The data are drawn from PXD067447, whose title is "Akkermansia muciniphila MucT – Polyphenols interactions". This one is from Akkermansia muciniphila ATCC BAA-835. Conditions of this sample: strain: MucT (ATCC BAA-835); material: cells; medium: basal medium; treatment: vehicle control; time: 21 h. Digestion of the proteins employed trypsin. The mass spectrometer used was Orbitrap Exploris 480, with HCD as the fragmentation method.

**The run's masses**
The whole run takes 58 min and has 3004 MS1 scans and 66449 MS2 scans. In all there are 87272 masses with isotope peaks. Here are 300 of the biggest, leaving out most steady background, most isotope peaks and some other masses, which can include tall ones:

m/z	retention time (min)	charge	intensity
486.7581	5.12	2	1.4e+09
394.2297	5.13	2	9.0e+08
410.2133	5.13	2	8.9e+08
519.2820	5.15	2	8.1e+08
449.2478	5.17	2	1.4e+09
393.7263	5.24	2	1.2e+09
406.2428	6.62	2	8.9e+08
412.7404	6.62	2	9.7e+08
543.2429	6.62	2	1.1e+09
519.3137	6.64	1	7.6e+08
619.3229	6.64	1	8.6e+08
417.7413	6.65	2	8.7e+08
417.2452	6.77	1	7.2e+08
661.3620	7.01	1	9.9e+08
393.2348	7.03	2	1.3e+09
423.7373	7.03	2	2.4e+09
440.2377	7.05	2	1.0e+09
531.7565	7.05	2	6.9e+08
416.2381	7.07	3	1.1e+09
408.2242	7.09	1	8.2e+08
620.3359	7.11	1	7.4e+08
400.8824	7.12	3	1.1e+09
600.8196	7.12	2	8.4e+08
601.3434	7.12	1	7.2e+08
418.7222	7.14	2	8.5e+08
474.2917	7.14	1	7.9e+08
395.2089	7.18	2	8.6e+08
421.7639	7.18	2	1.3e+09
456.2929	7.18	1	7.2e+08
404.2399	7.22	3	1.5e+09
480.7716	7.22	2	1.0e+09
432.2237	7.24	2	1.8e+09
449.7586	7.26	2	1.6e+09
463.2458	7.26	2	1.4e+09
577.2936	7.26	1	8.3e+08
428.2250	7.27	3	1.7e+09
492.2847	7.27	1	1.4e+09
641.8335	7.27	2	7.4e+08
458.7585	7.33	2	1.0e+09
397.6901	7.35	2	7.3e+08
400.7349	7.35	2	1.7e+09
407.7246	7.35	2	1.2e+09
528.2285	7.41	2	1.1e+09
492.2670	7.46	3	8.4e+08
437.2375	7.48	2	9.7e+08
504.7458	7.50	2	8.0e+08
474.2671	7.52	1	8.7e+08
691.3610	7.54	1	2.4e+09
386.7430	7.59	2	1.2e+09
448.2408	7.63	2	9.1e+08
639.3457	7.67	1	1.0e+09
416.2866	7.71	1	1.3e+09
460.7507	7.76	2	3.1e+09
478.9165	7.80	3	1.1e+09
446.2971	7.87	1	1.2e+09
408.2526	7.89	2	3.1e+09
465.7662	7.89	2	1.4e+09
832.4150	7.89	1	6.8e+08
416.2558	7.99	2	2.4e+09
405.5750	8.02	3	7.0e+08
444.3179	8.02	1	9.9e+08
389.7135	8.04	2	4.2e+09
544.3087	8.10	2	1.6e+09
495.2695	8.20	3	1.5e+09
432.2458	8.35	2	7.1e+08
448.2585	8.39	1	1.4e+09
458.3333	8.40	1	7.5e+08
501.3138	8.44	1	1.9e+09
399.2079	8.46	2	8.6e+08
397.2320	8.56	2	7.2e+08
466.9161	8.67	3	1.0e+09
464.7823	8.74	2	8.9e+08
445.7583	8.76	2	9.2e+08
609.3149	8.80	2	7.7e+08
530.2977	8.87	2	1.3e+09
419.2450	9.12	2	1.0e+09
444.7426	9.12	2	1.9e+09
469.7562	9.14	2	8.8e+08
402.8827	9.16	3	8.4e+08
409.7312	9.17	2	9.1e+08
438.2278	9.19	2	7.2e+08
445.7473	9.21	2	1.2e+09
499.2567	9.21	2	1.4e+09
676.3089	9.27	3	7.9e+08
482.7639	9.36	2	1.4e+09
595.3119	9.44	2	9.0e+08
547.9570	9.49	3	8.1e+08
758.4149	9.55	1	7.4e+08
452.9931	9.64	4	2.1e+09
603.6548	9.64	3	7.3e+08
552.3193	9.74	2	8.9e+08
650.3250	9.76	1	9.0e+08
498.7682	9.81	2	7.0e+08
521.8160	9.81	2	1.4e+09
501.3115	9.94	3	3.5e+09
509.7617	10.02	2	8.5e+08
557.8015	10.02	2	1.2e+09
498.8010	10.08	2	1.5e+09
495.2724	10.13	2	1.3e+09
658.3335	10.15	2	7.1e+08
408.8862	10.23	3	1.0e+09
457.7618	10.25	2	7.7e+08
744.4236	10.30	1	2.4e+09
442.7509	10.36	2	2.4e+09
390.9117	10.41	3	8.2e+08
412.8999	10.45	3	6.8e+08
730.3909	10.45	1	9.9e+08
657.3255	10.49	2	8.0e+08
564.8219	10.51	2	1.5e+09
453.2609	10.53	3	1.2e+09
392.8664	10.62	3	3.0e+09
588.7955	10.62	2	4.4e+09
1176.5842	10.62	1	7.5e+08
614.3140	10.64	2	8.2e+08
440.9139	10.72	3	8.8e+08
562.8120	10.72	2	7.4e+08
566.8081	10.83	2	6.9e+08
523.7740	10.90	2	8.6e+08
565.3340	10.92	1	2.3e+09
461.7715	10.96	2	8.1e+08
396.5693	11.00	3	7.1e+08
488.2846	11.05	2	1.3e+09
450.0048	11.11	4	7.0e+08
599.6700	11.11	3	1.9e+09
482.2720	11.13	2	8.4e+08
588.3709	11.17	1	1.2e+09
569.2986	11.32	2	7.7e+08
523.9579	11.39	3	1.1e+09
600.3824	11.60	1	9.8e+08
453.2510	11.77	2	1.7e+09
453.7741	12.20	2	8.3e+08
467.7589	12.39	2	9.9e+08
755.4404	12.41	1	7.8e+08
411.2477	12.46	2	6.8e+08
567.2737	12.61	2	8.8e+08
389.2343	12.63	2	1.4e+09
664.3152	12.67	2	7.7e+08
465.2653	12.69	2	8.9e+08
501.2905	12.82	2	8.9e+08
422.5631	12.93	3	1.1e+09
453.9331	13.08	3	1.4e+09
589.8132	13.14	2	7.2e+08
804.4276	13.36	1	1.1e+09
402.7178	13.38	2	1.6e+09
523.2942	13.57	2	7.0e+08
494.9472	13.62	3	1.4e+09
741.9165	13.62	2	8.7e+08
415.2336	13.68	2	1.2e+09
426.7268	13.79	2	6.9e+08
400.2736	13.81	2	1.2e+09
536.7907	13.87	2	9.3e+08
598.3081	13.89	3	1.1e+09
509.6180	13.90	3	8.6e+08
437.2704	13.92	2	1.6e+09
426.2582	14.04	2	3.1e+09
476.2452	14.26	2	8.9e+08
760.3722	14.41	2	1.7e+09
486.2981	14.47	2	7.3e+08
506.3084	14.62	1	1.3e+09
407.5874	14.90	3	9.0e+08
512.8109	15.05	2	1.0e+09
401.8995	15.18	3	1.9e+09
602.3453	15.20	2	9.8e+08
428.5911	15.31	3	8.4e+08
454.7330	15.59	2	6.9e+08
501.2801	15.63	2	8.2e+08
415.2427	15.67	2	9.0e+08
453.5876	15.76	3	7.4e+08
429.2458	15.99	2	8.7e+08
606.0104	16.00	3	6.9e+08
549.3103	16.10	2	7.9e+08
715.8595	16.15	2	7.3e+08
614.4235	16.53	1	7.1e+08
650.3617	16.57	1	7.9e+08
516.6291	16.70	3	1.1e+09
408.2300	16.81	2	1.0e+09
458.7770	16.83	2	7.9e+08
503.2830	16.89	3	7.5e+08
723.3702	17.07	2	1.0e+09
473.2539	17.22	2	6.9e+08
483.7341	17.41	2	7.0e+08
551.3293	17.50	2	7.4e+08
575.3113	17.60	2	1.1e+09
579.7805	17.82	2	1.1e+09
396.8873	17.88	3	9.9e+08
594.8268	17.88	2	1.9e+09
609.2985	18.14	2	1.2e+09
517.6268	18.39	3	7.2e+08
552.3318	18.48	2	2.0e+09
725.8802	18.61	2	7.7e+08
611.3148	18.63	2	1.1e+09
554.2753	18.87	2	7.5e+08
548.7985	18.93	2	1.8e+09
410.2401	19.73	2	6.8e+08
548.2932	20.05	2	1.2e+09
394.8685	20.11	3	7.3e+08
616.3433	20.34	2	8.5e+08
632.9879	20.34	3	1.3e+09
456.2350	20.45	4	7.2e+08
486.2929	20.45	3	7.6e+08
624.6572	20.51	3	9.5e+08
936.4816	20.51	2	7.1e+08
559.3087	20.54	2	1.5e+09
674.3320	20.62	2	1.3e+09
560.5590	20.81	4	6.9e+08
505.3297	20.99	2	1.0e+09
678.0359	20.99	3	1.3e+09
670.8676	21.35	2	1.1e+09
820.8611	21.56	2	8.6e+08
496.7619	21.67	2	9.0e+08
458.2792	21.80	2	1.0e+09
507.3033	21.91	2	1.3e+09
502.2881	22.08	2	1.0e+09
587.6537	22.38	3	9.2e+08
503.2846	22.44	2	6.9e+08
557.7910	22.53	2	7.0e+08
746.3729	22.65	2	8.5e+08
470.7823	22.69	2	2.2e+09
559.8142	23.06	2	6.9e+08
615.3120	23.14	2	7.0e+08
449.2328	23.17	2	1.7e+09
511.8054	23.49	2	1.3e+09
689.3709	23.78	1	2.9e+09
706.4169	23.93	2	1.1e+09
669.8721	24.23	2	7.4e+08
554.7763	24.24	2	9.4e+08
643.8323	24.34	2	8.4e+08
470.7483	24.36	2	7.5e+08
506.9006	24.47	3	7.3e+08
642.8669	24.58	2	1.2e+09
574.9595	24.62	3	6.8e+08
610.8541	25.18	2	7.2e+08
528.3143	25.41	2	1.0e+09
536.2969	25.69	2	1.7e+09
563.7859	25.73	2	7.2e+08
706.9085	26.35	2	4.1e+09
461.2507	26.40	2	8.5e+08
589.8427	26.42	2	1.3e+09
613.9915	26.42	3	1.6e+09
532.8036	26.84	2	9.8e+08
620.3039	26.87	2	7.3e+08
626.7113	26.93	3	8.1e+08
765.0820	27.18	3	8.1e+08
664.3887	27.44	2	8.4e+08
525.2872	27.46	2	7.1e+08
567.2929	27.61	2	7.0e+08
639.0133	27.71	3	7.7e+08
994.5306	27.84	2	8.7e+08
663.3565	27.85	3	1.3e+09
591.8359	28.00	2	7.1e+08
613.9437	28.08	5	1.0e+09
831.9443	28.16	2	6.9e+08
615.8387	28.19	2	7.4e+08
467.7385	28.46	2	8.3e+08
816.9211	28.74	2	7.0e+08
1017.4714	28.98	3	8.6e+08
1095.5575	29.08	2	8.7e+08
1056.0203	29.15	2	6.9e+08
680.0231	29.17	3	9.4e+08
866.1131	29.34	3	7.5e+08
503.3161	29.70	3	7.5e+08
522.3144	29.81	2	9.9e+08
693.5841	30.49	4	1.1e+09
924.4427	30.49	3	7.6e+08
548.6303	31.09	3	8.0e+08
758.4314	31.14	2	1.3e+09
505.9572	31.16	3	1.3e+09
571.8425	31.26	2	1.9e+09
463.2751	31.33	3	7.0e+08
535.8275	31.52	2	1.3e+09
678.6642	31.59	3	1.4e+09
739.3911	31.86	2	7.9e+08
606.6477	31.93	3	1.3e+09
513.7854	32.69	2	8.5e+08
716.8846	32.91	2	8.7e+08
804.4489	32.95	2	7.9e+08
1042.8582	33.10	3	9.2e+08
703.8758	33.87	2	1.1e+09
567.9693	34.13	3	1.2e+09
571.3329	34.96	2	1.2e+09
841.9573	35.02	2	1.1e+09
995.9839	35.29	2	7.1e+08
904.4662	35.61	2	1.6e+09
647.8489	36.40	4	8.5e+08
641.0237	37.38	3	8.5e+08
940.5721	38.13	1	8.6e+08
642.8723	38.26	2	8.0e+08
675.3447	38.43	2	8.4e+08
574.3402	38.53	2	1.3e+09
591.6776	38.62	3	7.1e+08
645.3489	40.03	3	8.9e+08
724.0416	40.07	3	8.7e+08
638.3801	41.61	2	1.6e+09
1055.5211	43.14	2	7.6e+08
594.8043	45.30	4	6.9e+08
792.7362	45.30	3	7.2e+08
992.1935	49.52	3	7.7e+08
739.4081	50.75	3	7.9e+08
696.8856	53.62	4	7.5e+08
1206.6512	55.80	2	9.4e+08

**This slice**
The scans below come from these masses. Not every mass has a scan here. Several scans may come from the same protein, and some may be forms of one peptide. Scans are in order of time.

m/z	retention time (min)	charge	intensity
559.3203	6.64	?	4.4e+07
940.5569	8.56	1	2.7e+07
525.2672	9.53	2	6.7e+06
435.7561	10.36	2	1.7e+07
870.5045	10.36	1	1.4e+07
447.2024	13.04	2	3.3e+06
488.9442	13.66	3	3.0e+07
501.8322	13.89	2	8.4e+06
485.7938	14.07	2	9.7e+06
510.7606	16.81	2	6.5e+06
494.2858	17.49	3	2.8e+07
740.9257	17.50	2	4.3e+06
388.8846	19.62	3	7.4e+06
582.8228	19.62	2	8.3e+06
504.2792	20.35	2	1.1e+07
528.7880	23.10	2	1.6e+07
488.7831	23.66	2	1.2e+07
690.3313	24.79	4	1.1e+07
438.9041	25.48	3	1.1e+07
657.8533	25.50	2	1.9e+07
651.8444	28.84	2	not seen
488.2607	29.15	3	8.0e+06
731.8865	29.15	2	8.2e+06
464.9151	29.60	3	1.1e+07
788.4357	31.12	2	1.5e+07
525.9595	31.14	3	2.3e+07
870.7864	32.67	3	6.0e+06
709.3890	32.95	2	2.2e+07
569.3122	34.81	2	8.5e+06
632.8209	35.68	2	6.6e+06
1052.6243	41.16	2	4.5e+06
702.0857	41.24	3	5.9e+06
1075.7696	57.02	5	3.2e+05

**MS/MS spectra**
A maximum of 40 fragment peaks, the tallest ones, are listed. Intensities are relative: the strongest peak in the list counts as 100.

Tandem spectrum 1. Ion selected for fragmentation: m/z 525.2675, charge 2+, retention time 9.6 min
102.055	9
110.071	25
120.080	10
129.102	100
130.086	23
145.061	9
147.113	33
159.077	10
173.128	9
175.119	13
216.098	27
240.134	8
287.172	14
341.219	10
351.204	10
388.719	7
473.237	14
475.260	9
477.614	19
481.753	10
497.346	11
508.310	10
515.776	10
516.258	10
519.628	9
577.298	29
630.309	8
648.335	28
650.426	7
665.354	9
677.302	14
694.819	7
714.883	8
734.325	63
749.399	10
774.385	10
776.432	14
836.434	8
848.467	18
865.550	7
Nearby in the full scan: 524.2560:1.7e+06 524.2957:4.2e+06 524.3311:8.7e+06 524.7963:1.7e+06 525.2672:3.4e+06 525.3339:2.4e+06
Peak identities:
mz,ion
147.113,y1
351.204,y3
577.298,y5
648.335,y6
776.432,y7
388.719,y7²⁺
481.753,y9²⁺
145.061,b2
473.237,b5
129.102,y1-H2O
130.086,y1-NH3
516.258,precursor-H2O²⁺
102.055,Imm-E
120.080,Imm-F
Peptide call: SGEKAPEGFK - 99%
Source protein: UvrABC system protein B (uvrB, B2ULI9)

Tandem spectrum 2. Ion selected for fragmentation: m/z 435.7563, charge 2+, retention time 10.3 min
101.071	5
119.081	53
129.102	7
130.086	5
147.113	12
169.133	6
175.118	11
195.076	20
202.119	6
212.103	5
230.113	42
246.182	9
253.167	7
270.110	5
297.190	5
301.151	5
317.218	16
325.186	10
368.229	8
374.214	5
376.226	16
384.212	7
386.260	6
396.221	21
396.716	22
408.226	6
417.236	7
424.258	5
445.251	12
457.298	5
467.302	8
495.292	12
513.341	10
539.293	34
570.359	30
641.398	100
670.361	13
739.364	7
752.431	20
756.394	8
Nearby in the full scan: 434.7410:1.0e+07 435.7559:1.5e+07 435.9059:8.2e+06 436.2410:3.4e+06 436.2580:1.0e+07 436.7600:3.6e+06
Peak identities:
mz,ion
147.113,y1
246.182,y2
317.218,y3
513.341,y5
570.359,y6
641.398,y7
230.113,b2
301.151,b3
129.102,y1-H2O
130.086,y1-NH3
752.431,y8-NH3
212.103,b2-H2O
202.119,a2
325.186,internal-AGPV
101.071,Imm-Q
Peptide call: TQAGPVAVK - 99%
Source protein: Peptidase M23 (Amuc_0465, B2UNJ1)

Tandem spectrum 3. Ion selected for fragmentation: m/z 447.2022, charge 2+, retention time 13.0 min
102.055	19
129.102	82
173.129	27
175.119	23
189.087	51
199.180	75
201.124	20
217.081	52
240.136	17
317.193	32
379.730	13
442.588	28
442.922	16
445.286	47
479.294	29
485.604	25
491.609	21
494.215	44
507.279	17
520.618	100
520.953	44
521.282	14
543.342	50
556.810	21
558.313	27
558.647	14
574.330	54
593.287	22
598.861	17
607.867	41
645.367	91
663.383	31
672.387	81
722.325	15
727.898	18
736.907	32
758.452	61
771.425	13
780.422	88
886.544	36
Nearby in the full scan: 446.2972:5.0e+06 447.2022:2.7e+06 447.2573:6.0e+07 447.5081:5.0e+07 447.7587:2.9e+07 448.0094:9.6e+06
Peak identities:
mz,ion
175.119,y1
494.215,y4
593.287,y5
722.325,y6
102.055,Imm-E
Peptide call: GNEVMMGR - 90%
Source protein: ATP-dependent DNA helicase RecQ (Amuc_1710, B2UMH2)
Probably mixed in: ILSEEEKAKLAEKAAR, 4+, precursor 447.26. Ions: y3 317.193, y4 445.286, y5 574.330, y6 645.367, y7 758.452, y8 886.544

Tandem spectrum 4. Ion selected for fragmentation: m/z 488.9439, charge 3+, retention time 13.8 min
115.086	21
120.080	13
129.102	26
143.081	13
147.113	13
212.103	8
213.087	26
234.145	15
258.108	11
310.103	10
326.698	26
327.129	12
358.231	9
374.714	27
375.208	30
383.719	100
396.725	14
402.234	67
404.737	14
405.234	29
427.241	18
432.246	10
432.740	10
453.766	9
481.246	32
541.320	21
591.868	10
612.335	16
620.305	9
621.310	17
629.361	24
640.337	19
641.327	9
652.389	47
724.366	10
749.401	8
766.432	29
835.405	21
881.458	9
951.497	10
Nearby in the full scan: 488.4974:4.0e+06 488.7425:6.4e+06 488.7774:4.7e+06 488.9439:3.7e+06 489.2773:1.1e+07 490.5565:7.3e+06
Peak identities:
mz,ion
147.113,y1
724.366,b7
129.102,y1-H2O
143.081,b3-H2O²⁺
Peptide call: SKSNHGILPK[+42.0106]DVK - 30%
Source protein: GmrSD restriction endonucleases N-terminal domain-containing protein (CXU09_04295, A0AAP8NLV6), if the peptide is right

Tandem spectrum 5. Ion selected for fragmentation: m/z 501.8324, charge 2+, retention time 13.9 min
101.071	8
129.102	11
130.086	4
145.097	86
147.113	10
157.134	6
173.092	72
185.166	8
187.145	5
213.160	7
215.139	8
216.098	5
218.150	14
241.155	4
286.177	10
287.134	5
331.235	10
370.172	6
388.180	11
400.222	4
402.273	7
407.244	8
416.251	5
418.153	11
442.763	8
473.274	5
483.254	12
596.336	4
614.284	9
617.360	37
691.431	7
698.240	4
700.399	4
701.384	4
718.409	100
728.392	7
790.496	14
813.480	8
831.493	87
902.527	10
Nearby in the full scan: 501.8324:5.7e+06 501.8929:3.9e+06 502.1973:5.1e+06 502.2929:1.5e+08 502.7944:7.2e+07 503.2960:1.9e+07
Peak identities:
mz,ion
147.113,y1
691.431,y6
790.496,y7
213.160,b2
129.102,y1-H2O
130.086,y1-NH3
185.166,a2
Peptide call: VLVTTLTKK - 90%
Source protein: UvrABC system protein B (uvrB, B2ULI9)
Probably mixed in: TALTNTAIAK, 2+, precursor 502.29. Ions: b2 173.092, y2 218.150, b3 286.177, y3 331.235, y4 402.273, y6 617.360, y7 718.409, y8 831.493, y9 902.527

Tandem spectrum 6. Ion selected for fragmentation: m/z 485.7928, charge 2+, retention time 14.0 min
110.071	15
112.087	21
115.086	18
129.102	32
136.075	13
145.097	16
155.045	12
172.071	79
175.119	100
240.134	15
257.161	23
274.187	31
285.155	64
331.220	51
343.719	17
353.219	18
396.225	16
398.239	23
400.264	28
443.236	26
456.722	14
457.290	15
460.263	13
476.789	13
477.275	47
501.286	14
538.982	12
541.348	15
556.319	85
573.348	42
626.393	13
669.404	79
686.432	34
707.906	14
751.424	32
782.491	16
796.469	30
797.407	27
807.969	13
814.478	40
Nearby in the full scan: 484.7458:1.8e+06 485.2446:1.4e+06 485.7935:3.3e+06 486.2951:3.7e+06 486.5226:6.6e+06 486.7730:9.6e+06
Peak identities:
mz,ion
175.119,y1
331.220,y2
460.263,y3
573.348,y4
686.432,y5
343.719,y5²⁺
400.264,y6²⁺
172.071,b2
285.155,b3
398.239,b4
796.469,b7
443.236,y3-NH3
556.319,y4-NH3
669.404,y5-NH3
782.491,y6-NH3
155.045,b2-NH3
257.161,a3
476.789,precursor-H2O²⁺
477.275,precursor-NH3²⁺
112.087,Imm-R-NH3
Peptide call: GNIILERR - 99%
Source protein: Uncharacterized protein (Amuc_0224, B2UMB8)

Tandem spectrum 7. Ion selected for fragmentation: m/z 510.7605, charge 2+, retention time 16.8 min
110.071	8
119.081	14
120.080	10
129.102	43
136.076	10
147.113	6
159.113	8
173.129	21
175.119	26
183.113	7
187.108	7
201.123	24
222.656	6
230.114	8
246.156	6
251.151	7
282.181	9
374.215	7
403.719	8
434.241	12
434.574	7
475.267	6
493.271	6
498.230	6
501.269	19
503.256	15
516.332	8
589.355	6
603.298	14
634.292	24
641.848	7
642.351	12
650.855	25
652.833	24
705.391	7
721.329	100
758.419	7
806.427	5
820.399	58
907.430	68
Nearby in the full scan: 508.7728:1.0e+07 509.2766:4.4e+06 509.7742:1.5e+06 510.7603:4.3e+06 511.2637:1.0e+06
Peak identities:
mz,ion
175.119,y1
246.156,y2
374.215,y3
503.256,y4
634.292,y5
721.329,y6
820.399,y7
907.430,y8
201.123,b2
183.113,b2-H2O
282.181,b3-H2O
173.129,a2
159.113,internal-SV-CO
187.108,internal-SV
Peptide call: ISVSMEQAR - 99%
Source protein: ATP-dependent DNA helicase RecQ (Amuc_1710, B2UMH2)

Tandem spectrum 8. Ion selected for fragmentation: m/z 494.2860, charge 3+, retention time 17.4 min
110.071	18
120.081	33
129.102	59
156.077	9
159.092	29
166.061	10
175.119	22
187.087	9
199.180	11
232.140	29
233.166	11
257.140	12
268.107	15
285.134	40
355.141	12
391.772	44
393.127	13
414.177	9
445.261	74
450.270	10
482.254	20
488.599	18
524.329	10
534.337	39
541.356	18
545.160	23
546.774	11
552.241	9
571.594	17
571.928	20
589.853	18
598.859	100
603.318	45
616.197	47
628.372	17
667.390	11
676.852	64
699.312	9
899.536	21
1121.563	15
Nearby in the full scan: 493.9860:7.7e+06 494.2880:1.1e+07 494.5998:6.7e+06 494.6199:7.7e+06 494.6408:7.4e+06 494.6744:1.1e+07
Peak identities:
mz,ion
175.119,y1
541.356,y4
391.772,y6²⁺
534.337,y9²⁺
598.859,y10²⁺
667.390,y11²⁺
445.261,y11³⁺
285.134,b2
414.177,b3
699.312,b6
524.329,y4-NH3
589.853,y10-H2O²⁺
257.140,a2
110.071,Imm-H
120.081,Imm-F
Peptide call: FHEGIDIKPLRR - 99%
Source protein: Peptidase M23 (Amuc_0465, B2UNJ1)

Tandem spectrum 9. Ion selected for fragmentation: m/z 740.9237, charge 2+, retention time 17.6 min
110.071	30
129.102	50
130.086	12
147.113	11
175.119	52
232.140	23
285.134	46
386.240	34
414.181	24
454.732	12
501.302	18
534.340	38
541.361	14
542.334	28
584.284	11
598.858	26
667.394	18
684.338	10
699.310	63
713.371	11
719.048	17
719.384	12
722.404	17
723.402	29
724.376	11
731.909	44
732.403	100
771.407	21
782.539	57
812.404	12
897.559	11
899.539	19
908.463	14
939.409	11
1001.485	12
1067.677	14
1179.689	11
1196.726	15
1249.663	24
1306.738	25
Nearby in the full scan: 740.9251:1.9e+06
The same neutral mass as scan 8, at another charge and at about the same time. The peaks in common include scan 8's b2, b3, b6, y1, y4, y9²⁺, y10²⁺ and y11²⁺.
Peak identities:
mz,ion
175.119,y1
541.361,y4
782.539,y6
897.559,y7
1067.677,y9
534.340,y9²⁺
1196.726,y10
598.858,y10²⁺
667.394,y11²⁺
285.134,b2
414.181,b3
584.284,b5
699.310,b6
812.404,b7
1306.738,b11
1179.689,y10-NH3
731.909,precursor-H2O²⁺
732.403,precursor-NH3²⁺
110.071,Imm-H
Peptide call: FHEGIDIKPLRR - 99%
Source protein: Peptidase M23 (Amuc_0465, B2UNJ1)

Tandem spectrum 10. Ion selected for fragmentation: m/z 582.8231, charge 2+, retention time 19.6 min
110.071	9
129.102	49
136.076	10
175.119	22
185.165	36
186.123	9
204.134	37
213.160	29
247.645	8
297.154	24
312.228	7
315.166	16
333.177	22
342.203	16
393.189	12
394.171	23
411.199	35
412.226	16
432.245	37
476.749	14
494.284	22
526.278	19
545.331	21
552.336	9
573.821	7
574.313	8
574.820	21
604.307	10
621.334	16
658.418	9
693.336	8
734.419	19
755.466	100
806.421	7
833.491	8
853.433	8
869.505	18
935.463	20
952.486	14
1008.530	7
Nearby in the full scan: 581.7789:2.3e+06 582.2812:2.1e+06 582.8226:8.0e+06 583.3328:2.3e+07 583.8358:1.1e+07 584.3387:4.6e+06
Peak identities:
mz,ion
175.119,y1
494.284,y3
412.226,y6²⁺
952.486,y7
476.749,y7²⁺
526.278,y8²⁺
213.160,b2
342.203,b3
693.336,y5-NH3
806.421,y6-NH3
935.463,y7-NH3
185.165,a2
573.821,precursor-H2O²⁺
574.313,precursor-NH3²⁺
136.076,Imm-Y
Peptide call: LVELTDYRR - 99%
Source protein: UvrABC system protein B (uvrB, B2ULI9)

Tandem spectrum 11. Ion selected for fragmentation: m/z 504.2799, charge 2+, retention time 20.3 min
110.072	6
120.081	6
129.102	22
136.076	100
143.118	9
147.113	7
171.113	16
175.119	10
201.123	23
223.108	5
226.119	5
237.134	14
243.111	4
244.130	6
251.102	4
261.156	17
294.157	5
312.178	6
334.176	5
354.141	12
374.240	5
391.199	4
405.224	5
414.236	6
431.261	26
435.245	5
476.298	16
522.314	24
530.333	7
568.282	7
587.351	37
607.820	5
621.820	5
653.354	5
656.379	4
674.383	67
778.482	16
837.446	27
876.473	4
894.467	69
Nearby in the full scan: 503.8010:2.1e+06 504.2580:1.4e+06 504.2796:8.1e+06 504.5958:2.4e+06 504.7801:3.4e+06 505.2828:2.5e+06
Peak identities:
mz,ion
147.113,y1
261.156,y2
374.240,y3
431.261,y4
530.333,y5
587.351,y6
674.383,y7
837.446,y8
894.467,y9
171.113,b2
334.176,b3
129.102,y1-H2O
244.130,y2-NH3
414.236,y4-NH3
656.379,y7-H2O
143.118,a2
223.108,internal-YS-CO
251.102,internal-YS
136.076,Imm-Y
Peptide call: LGYSGVGLNK - 99%
Source protein: Peptidase M23 (Amuc_0465, B2UNJ1)

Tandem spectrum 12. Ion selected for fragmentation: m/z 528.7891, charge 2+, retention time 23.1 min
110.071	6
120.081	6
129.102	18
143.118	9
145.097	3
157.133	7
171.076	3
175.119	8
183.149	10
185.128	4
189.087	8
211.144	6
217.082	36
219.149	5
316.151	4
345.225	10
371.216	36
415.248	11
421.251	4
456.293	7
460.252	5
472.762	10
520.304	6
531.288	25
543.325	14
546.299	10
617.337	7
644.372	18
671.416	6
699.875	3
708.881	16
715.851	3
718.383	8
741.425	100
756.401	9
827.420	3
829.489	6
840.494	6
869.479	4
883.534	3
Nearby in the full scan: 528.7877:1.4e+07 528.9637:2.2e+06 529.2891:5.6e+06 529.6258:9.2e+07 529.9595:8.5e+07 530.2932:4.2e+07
Peak identities:
mz,ion
175.119,y1
345.225,y3
460.252,y4
531.288,y5
644.372,y6
741.425,y7
371.216,y7²⁺
840.494,y8
217.082,b2
316.151,b3
189.087,a2
157.133,internal-LA-CO
183.149,internal-PL-CO
185.128,internal-LA
211.144,internal-PL
Peptide call: TDVPLADVAR - 99%
Source protein: Hydroxymethylbilane synthase (Amuc_0090, B2ULP1)

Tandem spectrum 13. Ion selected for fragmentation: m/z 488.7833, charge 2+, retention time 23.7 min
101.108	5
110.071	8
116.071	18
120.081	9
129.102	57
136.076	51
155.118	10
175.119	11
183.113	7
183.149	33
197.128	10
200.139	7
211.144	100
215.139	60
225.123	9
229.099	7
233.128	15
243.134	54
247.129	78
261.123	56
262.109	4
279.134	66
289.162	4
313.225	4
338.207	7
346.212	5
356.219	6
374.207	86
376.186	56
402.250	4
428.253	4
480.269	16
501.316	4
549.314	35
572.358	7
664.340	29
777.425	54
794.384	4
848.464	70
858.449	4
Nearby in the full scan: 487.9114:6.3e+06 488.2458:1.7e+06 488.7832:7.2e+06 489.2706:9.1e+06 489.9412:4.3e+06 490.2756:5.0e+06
Peak identities:
mz,ion
175.119,y1
289.162,y2
402.250,y3
549.314,y4
664.340,y5
777.425,y6
848.464,y7
200.139,b2
313.225,b3
428.253,b4
183.113,b2-NH3
101.108,a1
480.269,precursor-NH3²⁺
376.186,internal-LDF
120.081,Imm-F
Peptide call: KALDFLNR - 99%
Source protein: Uncharacterized protein (Amuc_0224, B2UMB8)

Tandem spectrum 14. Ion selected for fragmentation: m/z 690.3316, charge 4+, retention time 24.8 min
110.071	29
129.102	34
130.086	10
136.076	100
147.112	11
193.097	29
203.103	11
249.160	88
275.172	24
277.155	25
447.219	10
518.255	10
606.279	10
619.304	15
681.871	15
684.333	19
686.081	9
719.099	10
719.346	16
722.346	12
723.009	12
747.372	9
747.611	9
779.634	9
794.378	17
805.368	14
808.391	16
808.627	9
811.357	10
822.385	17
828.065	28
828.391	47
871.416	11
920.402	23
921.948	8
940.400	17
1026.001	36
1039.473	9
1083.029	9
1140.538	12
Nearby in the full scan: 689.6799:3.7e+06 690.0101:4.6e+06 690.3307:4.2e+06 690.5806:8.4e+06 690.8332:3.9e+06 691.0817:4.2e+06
Peak identities: -
Peptide call: unassigned

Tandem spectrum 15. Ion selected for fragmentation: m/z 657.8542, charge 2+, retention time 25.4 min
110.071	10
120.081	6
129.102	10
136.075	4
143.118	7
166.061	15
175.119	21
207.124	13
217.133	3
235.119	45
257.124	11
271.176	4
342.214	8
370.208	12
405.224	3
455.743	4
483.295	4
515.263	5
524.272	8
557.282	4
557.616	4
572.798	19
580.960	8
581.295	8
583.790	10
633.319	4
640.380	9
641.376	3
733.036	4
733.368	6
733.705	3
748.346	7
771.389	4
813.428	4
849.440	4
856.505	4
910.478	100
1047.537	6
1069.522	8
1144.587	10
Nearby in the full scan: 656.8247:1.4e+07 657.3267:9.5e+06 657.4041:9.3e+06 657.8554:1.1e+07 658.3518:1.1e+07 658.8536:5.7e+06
Peak identities:
mz,ion
175.119,y1
813.428,y6
910.478,y7
455.743,y7²⁺
1047.537,y8
524.272,y8²⁺
1144.587,y9
572.798,y9²⁺
405.224,b4
515.263,y8-H2O²⁺
143.118,a2
207.124,internal-PH-CO
235.119,internal-PH
110.071,Imm-H
120.081,Imm-F
136.075,Imm-Y
Peptide call: AVPHPFSQLYR - 99%
Source protein: Peptidase M23 (Amuc_0465, B2UNJ1)

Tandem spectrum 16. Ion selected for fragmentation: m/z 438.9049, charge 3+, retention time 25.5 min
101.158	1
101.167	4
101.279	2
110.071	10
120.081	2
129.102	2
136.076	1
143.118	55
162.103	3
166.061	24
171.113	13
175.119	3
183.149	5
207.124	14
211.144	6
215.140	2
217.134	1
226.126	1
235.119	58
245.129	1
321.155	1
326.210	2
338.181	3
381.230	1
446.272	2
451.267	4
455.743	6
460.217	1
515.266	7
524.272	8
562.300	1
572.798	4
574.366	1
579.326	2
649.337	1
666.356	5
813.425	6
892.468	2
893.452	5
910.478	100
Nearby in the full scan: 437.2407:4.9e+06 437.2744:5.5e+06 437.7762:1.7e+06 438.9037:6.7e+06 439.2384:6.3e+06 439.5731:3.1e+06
Same neutral mass as scan 15, in a different charge state and at about the same time. Shared peaks include that scan's y1, y6, y7, y7²⁺, y8²⁺ and y9²⁺.
Peak identities:
mz,ion
175.119,y1
338.181,y2
451.267,y3
579.326,y4
666.356,y5
813.425,y6
910.478,y7
455.743,y7²⁺
524.272,y8²⁺
572.798,y9²⁺
171.113,b2
321.155,y2-NH3
562.300,y4-NH3
892.468,y7-H2O
893.452,y7-NH3
515.266,y8-H2O²⁺
143.118,a2
207.124,internal-PH-CO
217.134,internal-PF-CO
235.119,internal-PH
245.129,internal-PF
460.217,internal-PFSQ
110.071,Imm-H
120.081,Imm-F
136.076,Imm-Y
Peptide call: AVPHPFSQLYR - 99%
Source protein: Peptidase M23 (Amuc_0465, B2UNJ1)

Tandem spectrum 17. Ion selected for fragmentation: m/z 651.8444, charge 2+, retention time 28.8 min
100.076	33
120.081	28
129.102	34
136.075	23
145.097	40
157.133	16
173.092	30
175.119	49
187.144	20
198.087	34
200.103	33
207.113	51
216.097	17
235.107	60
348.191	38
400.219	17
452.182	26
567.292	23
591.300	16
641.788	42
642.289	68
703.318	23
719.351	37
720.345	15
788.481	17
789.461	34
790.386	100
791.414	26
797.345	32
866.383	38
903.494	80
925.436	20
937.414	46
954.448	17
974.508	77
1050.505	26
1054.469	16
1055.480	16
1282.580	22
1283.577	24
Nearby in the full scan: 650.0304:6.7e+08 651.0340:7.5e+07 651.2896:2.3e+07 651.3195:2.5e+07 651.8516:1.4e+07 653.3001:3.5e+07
Peak identities:
mz,ion
175.119,y1
719.351,y6
790.386,y7
974.508,y9
216.097,b3
400.219,b5
198.087,b3-H2O
Peptide call: GSALALAQADMVR - 99%
Source protein: Hydroxymethylbilane synthase (Amuc_0090, B2ULP1)
Probably mixed in: ATPDFHYQDPFPMEKDDTQYR, 4+, precursor 651.04. Ions: b2 173.092, y4 567.292, y6 797.345, y7 925.436, y10 1282.580

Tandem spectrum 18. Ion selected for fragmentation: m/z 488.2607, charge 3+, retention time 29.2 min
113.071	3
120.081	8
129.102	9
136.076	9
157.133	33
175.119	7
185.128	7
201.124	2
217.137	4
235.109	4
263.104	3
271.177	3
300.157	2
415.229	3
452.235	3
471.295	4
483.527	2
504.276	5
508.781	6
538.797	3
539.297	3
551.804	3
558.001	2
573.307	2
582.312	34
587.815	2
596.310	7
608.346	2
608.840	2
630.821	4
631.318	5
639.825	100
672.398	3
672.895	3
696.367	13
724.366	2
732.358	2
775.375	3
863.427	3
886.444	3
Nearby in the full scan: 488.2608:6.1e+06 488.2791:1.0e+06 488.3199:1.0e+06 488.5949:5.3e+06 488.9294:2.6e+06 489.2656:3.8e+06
Peak identities:
mz,ion
504.276,y4
452.235,y7²⁺
508.781,y8²⁺
582.312,y9²⁺
639.825,y10²⁺
696.367,y11²⁺
185.128,b2
300.157,b3
886.444,y7-NH3
573.307,y9-H2O²⁺
630.821,y10-H2O²⁺
631.318,y10-NH3²⁺
157.133,a2
235.109,internal-DF-CO
263.104,internal-DF
120.081,Imm-F
Peptide call: ALDFLNREIRES - 99%
Source protein: Uncharacterized protein (Amuc_0224, B2UMB8)

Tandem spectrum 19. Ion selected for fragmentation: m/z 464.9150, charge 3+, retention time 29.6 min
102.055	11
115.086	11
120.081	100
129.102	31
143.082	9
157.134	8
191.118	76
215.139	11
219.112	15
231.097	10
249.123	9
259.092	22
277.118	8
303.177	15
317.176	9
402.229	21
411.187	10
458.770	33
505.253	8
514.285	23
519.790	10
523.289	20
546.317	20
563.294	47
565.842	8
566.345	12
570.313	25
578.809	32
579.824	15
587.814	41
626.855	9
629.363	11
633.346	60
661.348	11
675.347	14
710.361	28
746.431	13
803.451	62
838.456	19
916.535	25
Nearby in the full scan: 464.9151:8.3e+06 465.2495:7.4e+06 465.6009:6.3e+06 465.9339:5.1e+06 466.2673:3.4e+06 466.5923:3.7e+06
Peak identities:
mz,ion
546.317,y4
633.346,y5
317.176,y5²⁺
746.431,y6
803.451,y7
402.229,y7²⁺
916.535,y8
458.770,y8²⁺
523.289,y9²⁺
587.814,y10²⁺
661.348,y11²⁺
219.112,b2
129.102,y1-H2O
514.285,y9-H2O²⁺
578.809,y10-H2O²⁺
191.118,a2
231.097,internal-EE-CO
249.123,internal-FE-CO
259.092,internal-EE
277.118,internal-FE
102.055,Imm-E
120.081,Imm-F
Peptide call: AFEELGLSGWRK - 99%
Source protein: Hydroxymethylbilane synthase (Amuc_0090, B2ULP1)

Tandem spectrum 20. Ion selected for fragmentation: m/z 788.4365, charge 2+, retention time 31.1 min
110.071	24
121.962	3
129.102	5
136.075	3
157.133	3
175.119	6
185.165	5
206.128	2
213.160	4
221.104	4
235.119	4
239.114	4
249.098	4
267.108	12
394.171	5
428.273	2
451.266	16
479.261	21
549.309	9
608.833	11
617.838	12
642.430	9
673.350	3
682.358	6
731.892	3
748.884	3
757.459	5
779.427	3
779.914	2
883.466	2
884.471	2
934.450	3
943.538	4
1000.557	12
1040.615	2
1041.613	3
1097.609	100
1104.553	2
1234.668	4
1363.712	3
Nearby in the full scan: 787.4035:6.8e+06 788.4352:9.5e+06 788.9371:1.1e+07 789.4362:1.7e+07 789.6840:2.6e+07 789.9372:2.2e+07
Peak identities:
mz,ion
175.119,y1
642.430,y6
757.459,y7
943.538,y8
1000.557,y9
1097.609,y10
549.309,y10²⁺
1234.668,y11
617.838,y11²⁺
1363.712,y12
682.358,y12²⁺
731.892,y13²⁺
213.160,b2
479.261,b4
934.450,b8
1104.553,b10
608.833,y11-H2O²⁺
673.350,y12-H2O²⁺
185.165,a2
451.266,a4
779.427,precursor-H2O²⁺
235.119,internal-HP
239.114,internal-EH-CO
249.098,internal-EH-H2O
267.108,internal-EH
110.071,Imm-H
Peptide call: LVEHPGWDAVILAR - 99%
Source protein: Hydroxymethylbilane synthase (Amuc_0090, B2ULP1)

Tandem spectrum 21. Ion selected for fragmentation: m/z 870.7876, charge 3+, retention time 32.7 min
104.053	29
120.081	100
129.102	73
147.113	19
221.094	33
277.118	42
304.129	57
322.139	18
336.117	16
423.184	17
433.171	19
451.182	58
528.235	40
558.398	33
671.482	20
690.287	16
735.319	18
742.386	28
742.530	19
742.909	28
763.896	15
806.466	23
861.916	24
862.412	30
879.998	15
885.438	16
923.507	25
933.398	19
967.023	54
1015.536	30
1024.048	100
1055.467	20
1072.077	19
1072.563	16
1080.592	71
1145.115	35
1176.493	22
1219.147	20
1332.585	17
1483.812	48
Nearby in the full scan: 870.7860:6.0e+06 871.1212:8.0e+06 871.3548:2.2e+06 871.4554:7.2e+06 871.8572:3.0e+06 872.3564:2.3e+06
Peak identities:
mz,ion
147.113,y1
558.398,y5
671.482,y6
742.530,y7
1483.812,y14
806.466,y15²⁺
879.998,y16²⁺
923.507,y17²⁺
967.023,y18²⁺
1024.048,y19²⁺
1080.592,y20²⁺
1145.115,y21²⁺
322.139,b3
451.182,b4
129.102,y1-H2O
1015.536,y19-NH3²⁺
1072.077,y20-NH3²⁺
304.129,b3-H2O
433.171,b4-H2O
423.184,a4
277.118,internal-FE
120.081,Imm-F
Peptide call: SSFELNSSFKPSGDQEQAIGKLLK - 99%
Source protein: UvrABC system protein B (uvrB, B2ULI9)

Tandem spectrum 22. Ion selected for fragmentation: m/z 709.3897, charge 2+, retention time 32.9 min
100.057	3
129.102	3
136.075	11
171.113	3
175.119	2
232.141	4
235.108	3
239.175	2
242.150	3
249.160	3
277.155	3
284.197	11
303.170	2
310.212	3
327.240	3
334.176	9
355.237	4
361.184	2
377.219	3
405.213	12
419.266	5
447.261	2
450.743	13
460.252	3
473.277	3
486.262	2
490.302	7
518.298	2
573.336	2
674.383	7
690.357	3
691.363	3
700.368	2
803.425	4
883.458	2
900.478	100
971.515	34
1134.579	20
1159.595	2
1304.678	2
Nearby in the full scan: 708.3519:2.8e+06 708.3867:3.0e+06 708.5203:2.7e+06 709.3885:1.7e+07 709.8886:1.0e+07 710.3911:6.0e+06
Peak identities:
mz,ion
175.119,y1
232.141,y2
361.184,y3
460.252,y4
573.336,y5
674.383,y6
803.425,y7
900.478,y8
450.743,y8²⁺
971.515,y9
486.262,y9²⁺
1134.579,y10
1304.678,y12
171.113,b2
284.197,b3
447.261,b4
518.298,b5
883.458,y8-NH3
419.266,a4
490.302,a5
235.108,internal-YA
249.160,internal-LY-CO
277.155,internal-LY
334.176,internal-GLY
405.213,internal-GLYA
136.075,Imm-Y
Peptide call: LGLYAPETLVEGR - 99%
Source protein: Hydroxymethylbilane synthase (Amuc_0090, B2ULP1)

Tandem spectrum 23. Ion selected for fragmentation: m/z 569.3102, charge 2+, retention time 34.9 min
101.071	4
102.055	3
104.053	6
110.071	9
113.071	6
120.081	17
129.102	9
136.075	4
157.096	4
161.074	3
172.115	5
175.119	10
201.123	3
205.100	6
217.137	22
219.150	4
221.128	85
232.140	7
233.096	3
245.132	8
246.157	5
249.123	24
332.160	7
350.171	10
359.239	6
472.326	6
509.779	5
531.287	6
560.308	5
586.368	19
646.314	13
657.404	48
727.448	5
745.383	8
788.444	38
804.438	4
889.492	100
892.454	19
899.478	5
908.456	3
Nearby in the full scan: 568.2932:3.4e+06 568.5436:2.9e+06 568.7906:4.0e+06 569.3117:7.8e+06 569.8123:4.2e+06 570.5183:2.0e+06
Peak identities:
mz,ion
175.119,y1
246.157,y2
359.239,y3
472.326,y4
586.368,y5
657.404,y6
788.444,y7
889.492,y8
249.123,b2
350.171,b3
892.454,b8
509.779,y9-H2O²⁺
332.160,b3-H2O
221.128,a2
560.308,precursor-H2O²⁺
205.100,internal-TM-CO
233.096,internal-TM
104.053,Imm-M
120.081,Imm-F
Peptide call: TFTMANLIAR - 99%
Source protein: UvrABC system protein B (uvrB, B2ULI9)

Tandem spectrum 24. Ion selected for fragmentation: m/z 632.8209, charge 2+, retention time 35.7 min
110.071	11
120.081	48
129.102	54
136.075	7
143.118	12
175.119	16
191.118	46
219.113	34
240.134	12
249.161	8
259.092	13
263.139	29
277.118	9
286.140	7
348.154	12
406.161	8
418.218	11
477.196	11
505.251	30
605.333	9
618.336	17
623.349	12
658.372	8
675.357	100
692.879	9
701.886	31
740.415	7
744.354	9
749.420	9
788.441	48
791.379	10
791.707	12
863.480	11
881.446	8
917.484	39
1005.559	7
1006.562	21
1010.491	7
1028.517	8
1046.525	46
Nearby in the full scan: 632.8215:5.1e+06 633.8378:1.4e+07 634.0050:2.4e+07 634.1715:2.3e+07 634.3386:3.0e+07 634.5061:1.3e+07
Relative to scan 19, the neutral mass is about 128.10 Da lighter. The peaks in common include that scan's b2. Shifted by that mass: that scan's y4 to 418.218 (y3 here), y5 to 505.251 (y4 here), y6 to 618.336 (y5 here), y7 to 675.357 (y6 here), y8 to 788.441 (y7 here).
Peak identities:
mz,ion
175.119,y1
418.218,y3
505.251,y4
618.336,y5
675.357,y6
788.441,y7
917.484,y8
1046.525,y9
219.113,b2
348.154,b3
477.196,b4
1028.517,y9-H2O
191.118,a2
259.092,internal-EE
277.118,internal-FE
406.161,internal-FEE
120.081,Imm-F
Peptide call: AFEELGLSGWR - 99%
Source protein: Hydroxymethylbilane synthase (Amuc_0090, B2ULP1)

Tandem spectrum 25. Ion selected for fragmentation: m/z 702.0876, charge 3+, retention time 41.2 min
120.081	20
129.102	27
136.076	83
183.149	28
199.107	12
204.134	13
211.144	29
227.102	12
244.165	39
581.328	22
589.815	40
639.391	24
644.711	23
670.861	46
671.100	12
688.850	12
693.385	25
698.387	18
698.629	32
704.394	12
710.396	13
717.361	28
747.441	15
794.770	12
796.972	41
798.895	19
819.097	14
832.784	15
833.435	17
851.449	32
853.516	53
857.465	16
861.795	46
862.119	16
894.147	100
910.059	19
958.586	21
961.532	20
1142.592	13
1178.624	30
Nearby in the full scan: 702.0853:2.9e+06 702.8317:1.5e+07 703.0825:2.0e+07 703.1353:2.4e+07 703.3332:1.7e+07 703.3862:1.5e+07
Peak identities:
mz,ion
244.165,y2
747.441,y13²⁺
796.972,y14²⁺
853.516,y15²⁺
910.059,y16²⁺
958.586,y17²⁺
639.391,y17³⁺
129.102,y1-H2O
851.449,b8-NH3
Peptide call: STPLIVEQIIRPTGLLEPK - 90%
Source protein: UvrABC system protein B (uvrB, B2ULI9)

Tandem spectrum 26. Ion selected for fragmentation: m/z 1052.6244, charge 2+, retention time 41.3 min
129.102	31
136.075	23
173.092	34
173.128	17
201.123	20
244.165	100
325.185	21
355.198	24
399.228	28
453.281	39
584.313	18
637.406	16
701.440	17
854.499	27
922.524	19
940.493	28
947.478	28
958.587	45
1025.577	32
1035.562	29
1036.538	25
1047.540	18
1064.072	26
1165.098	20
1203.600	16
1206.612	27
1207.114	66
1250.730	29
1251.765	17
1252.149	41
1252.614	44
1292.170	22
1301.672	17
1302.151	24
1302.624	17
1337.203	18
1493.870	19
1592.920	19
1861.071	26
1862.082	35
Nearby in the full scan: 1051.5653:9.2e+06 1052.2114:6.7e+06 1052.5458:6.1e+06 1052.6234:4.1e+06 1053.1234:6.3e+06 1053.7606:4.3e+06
Peak identities:
mz,ion
244.165,y2
854.499,y8
1493.870,y13
1592.920,y14
958.587,y17²⁺
399.228,b4
1250.730,b11
1861.071,b17
129.102,y1-H2O
355.198,y3-H2O
922.524,b17-NH3²⁺
1862.082,b17 13C
Peptide call: STPLIVEQIIRPTGLLEPK - 90%
Source protein: UvrABC system protein B (uvrB, B2ULI9)

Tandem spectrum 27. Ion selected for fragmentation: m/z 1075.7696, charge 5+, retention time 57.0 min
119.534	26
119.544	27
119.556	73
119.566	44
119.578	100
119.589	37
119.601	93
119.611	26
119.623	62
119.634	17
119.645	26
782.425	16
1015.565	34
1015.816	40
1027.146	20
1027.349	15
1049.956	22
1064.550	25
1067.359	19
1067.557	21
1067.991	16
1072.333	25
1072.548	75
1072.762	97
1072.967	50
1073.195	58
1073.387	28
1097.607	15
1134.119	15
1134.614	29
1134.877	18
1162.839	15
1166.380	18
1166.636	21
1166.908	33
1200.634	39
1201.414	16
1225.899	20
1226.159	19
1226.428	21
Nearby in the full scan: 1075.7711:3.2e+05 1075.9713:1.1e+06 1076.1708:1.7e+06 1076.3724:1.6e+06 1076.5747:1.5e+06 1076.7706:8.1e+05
Peak identities: -
Peptide call: no peptide assigned

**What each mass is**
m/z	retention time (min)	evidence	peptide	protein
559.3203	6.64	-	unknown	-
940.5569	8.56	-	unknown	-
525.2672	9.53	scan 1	SGEKAPEGFK	uvrB
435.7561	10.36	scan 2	TQAGPVAVK	Peptidase M23 (B2UNJ1)
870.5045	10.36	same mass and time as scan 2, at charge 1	TQAGPVAVK	Peptidase M23 (B2UNJ1)
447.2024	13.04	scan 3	GNEVMMGR	ATP-dependent DNA helicase RecQ (B2UMH2)
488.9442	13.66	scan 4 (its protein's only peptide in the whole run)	SKSNHGILPK[+42.0106]DVK (only a guess)	GmrSD restriction endonucleases N-terminal domain-containing protein (A0AAP8NLV6), if the peptide is right (rests on one peptide)
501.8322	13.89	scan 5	VLVTTLTKK	uvrB
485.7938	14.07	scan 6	GNIILERR	Uncharacterized protein (B2UMB8)
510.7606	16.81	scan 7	ISVSMEQAR	ATP-dependent DNA helicase RecQ (B2UMH2)
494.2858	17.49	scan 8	FHEGIDIKPLRR	Peptidase M23 (B2UNJ1)
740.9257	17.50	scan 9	FHEGIDIKPLRR	Peptidase M23 (B2UNJ1)
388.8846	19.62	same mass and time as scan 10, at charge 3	LVELTDYRR	uvrB
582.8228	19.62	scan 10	LVELTDYRR	uvrB
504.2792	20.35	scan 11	LGYSGVGLNK	Peptidase M23 (B2UNJ1)
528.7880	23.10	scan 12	TDVPLADVAR	Hydroxymethylbilane synthase (B2ULP1)
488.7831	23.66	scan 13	KALDFLNR	Uncharacterized protein (B2UMB8)
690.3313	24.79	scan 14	unknown	-
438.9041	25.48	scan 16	AVPHPFSQLYR	Peptidase M23 (B2UNJ1)
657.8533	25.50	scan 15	AVPHPFSQLYR	Peptidase M23 (B2UNJ1)
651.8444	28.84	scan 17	GSALALAQADMVR	Hydroxymethylbilane synthase (B2ULP1)
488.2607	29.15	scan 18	ALDFLNREIRES	Uncharacterized protein (B2UMB8)
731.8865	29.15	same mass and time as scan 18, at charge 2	ALDFLNREIRES	Uncharacterized protein (B2UMB8)
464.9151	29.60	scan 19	AFEELGLSGWRK	Hydroxymethylbilane synthase (B2ULP1)
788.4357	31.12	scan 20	LVEHPGWDAVILAR	Hydroxymethylbilane synthase (B2ULP1)
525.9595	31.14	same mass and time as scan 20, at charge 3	LVEHPGWDAVILAR	Hydroxymethylbilane synthase (B2ULP1)
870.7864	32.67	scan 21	SSFELNSSFKPSGDQEQAIGKLLK	uvrB
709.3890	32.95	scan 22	LGLYAPETLVEGR	Hydroxymethylbilane synthase (B2ULP1)
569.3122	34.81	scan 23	TFTMANLIAR	uvrB
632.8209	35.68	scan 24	AFEELGLSGWR	Hydroxymethylbilane synthase (B2ULP1)
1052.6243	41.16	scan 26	STPLIVEQIIRPTGLLEPK	uvrB
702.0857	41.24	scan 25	STPLIVEQIIRPTGLLEPK	uvrB
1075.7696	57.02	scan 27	unknown	-

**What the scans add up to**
- Scans 1, 5, 10, 21, 23, 25 and 26: 6 peptides of UvrABC system protein B (uvrB, B2ULI9). These scans cover residues 2-25, 45-54, 419-428, 458-476, 503-511 and 618-626 of its 715 residues.
- Scans 2, 8, 9, 11, 15 and 16: 4 peptides of Peptidase M23 (Amuc_0465, B2UNJ1). These scans cover residues 75-95, 167-176 and 306-316 of its 347 residues.
- Scans 3 and 7: 2 peptides of ATP-dependent DNA helicase RecQ (Amuc_1710, B2UMH2). These scans cover residues 599-606 and 621-629 of its 716 residues.
- Scans 6, 13 and 18: 3 peptides of Uncharacterized protein (Amuc_0224, B2UMB8). These scans cover residues 173-193 of its 193 residues.
- Scans 12, 17, 19, 20, 22 and 24: 6 peptides of Hydroxymethylbilane synthase (Amuc_0090, B2ULP1). These scans cover residues 13-25, 50-59, 163-176, 182-194 and 304-315 of its 325 residues.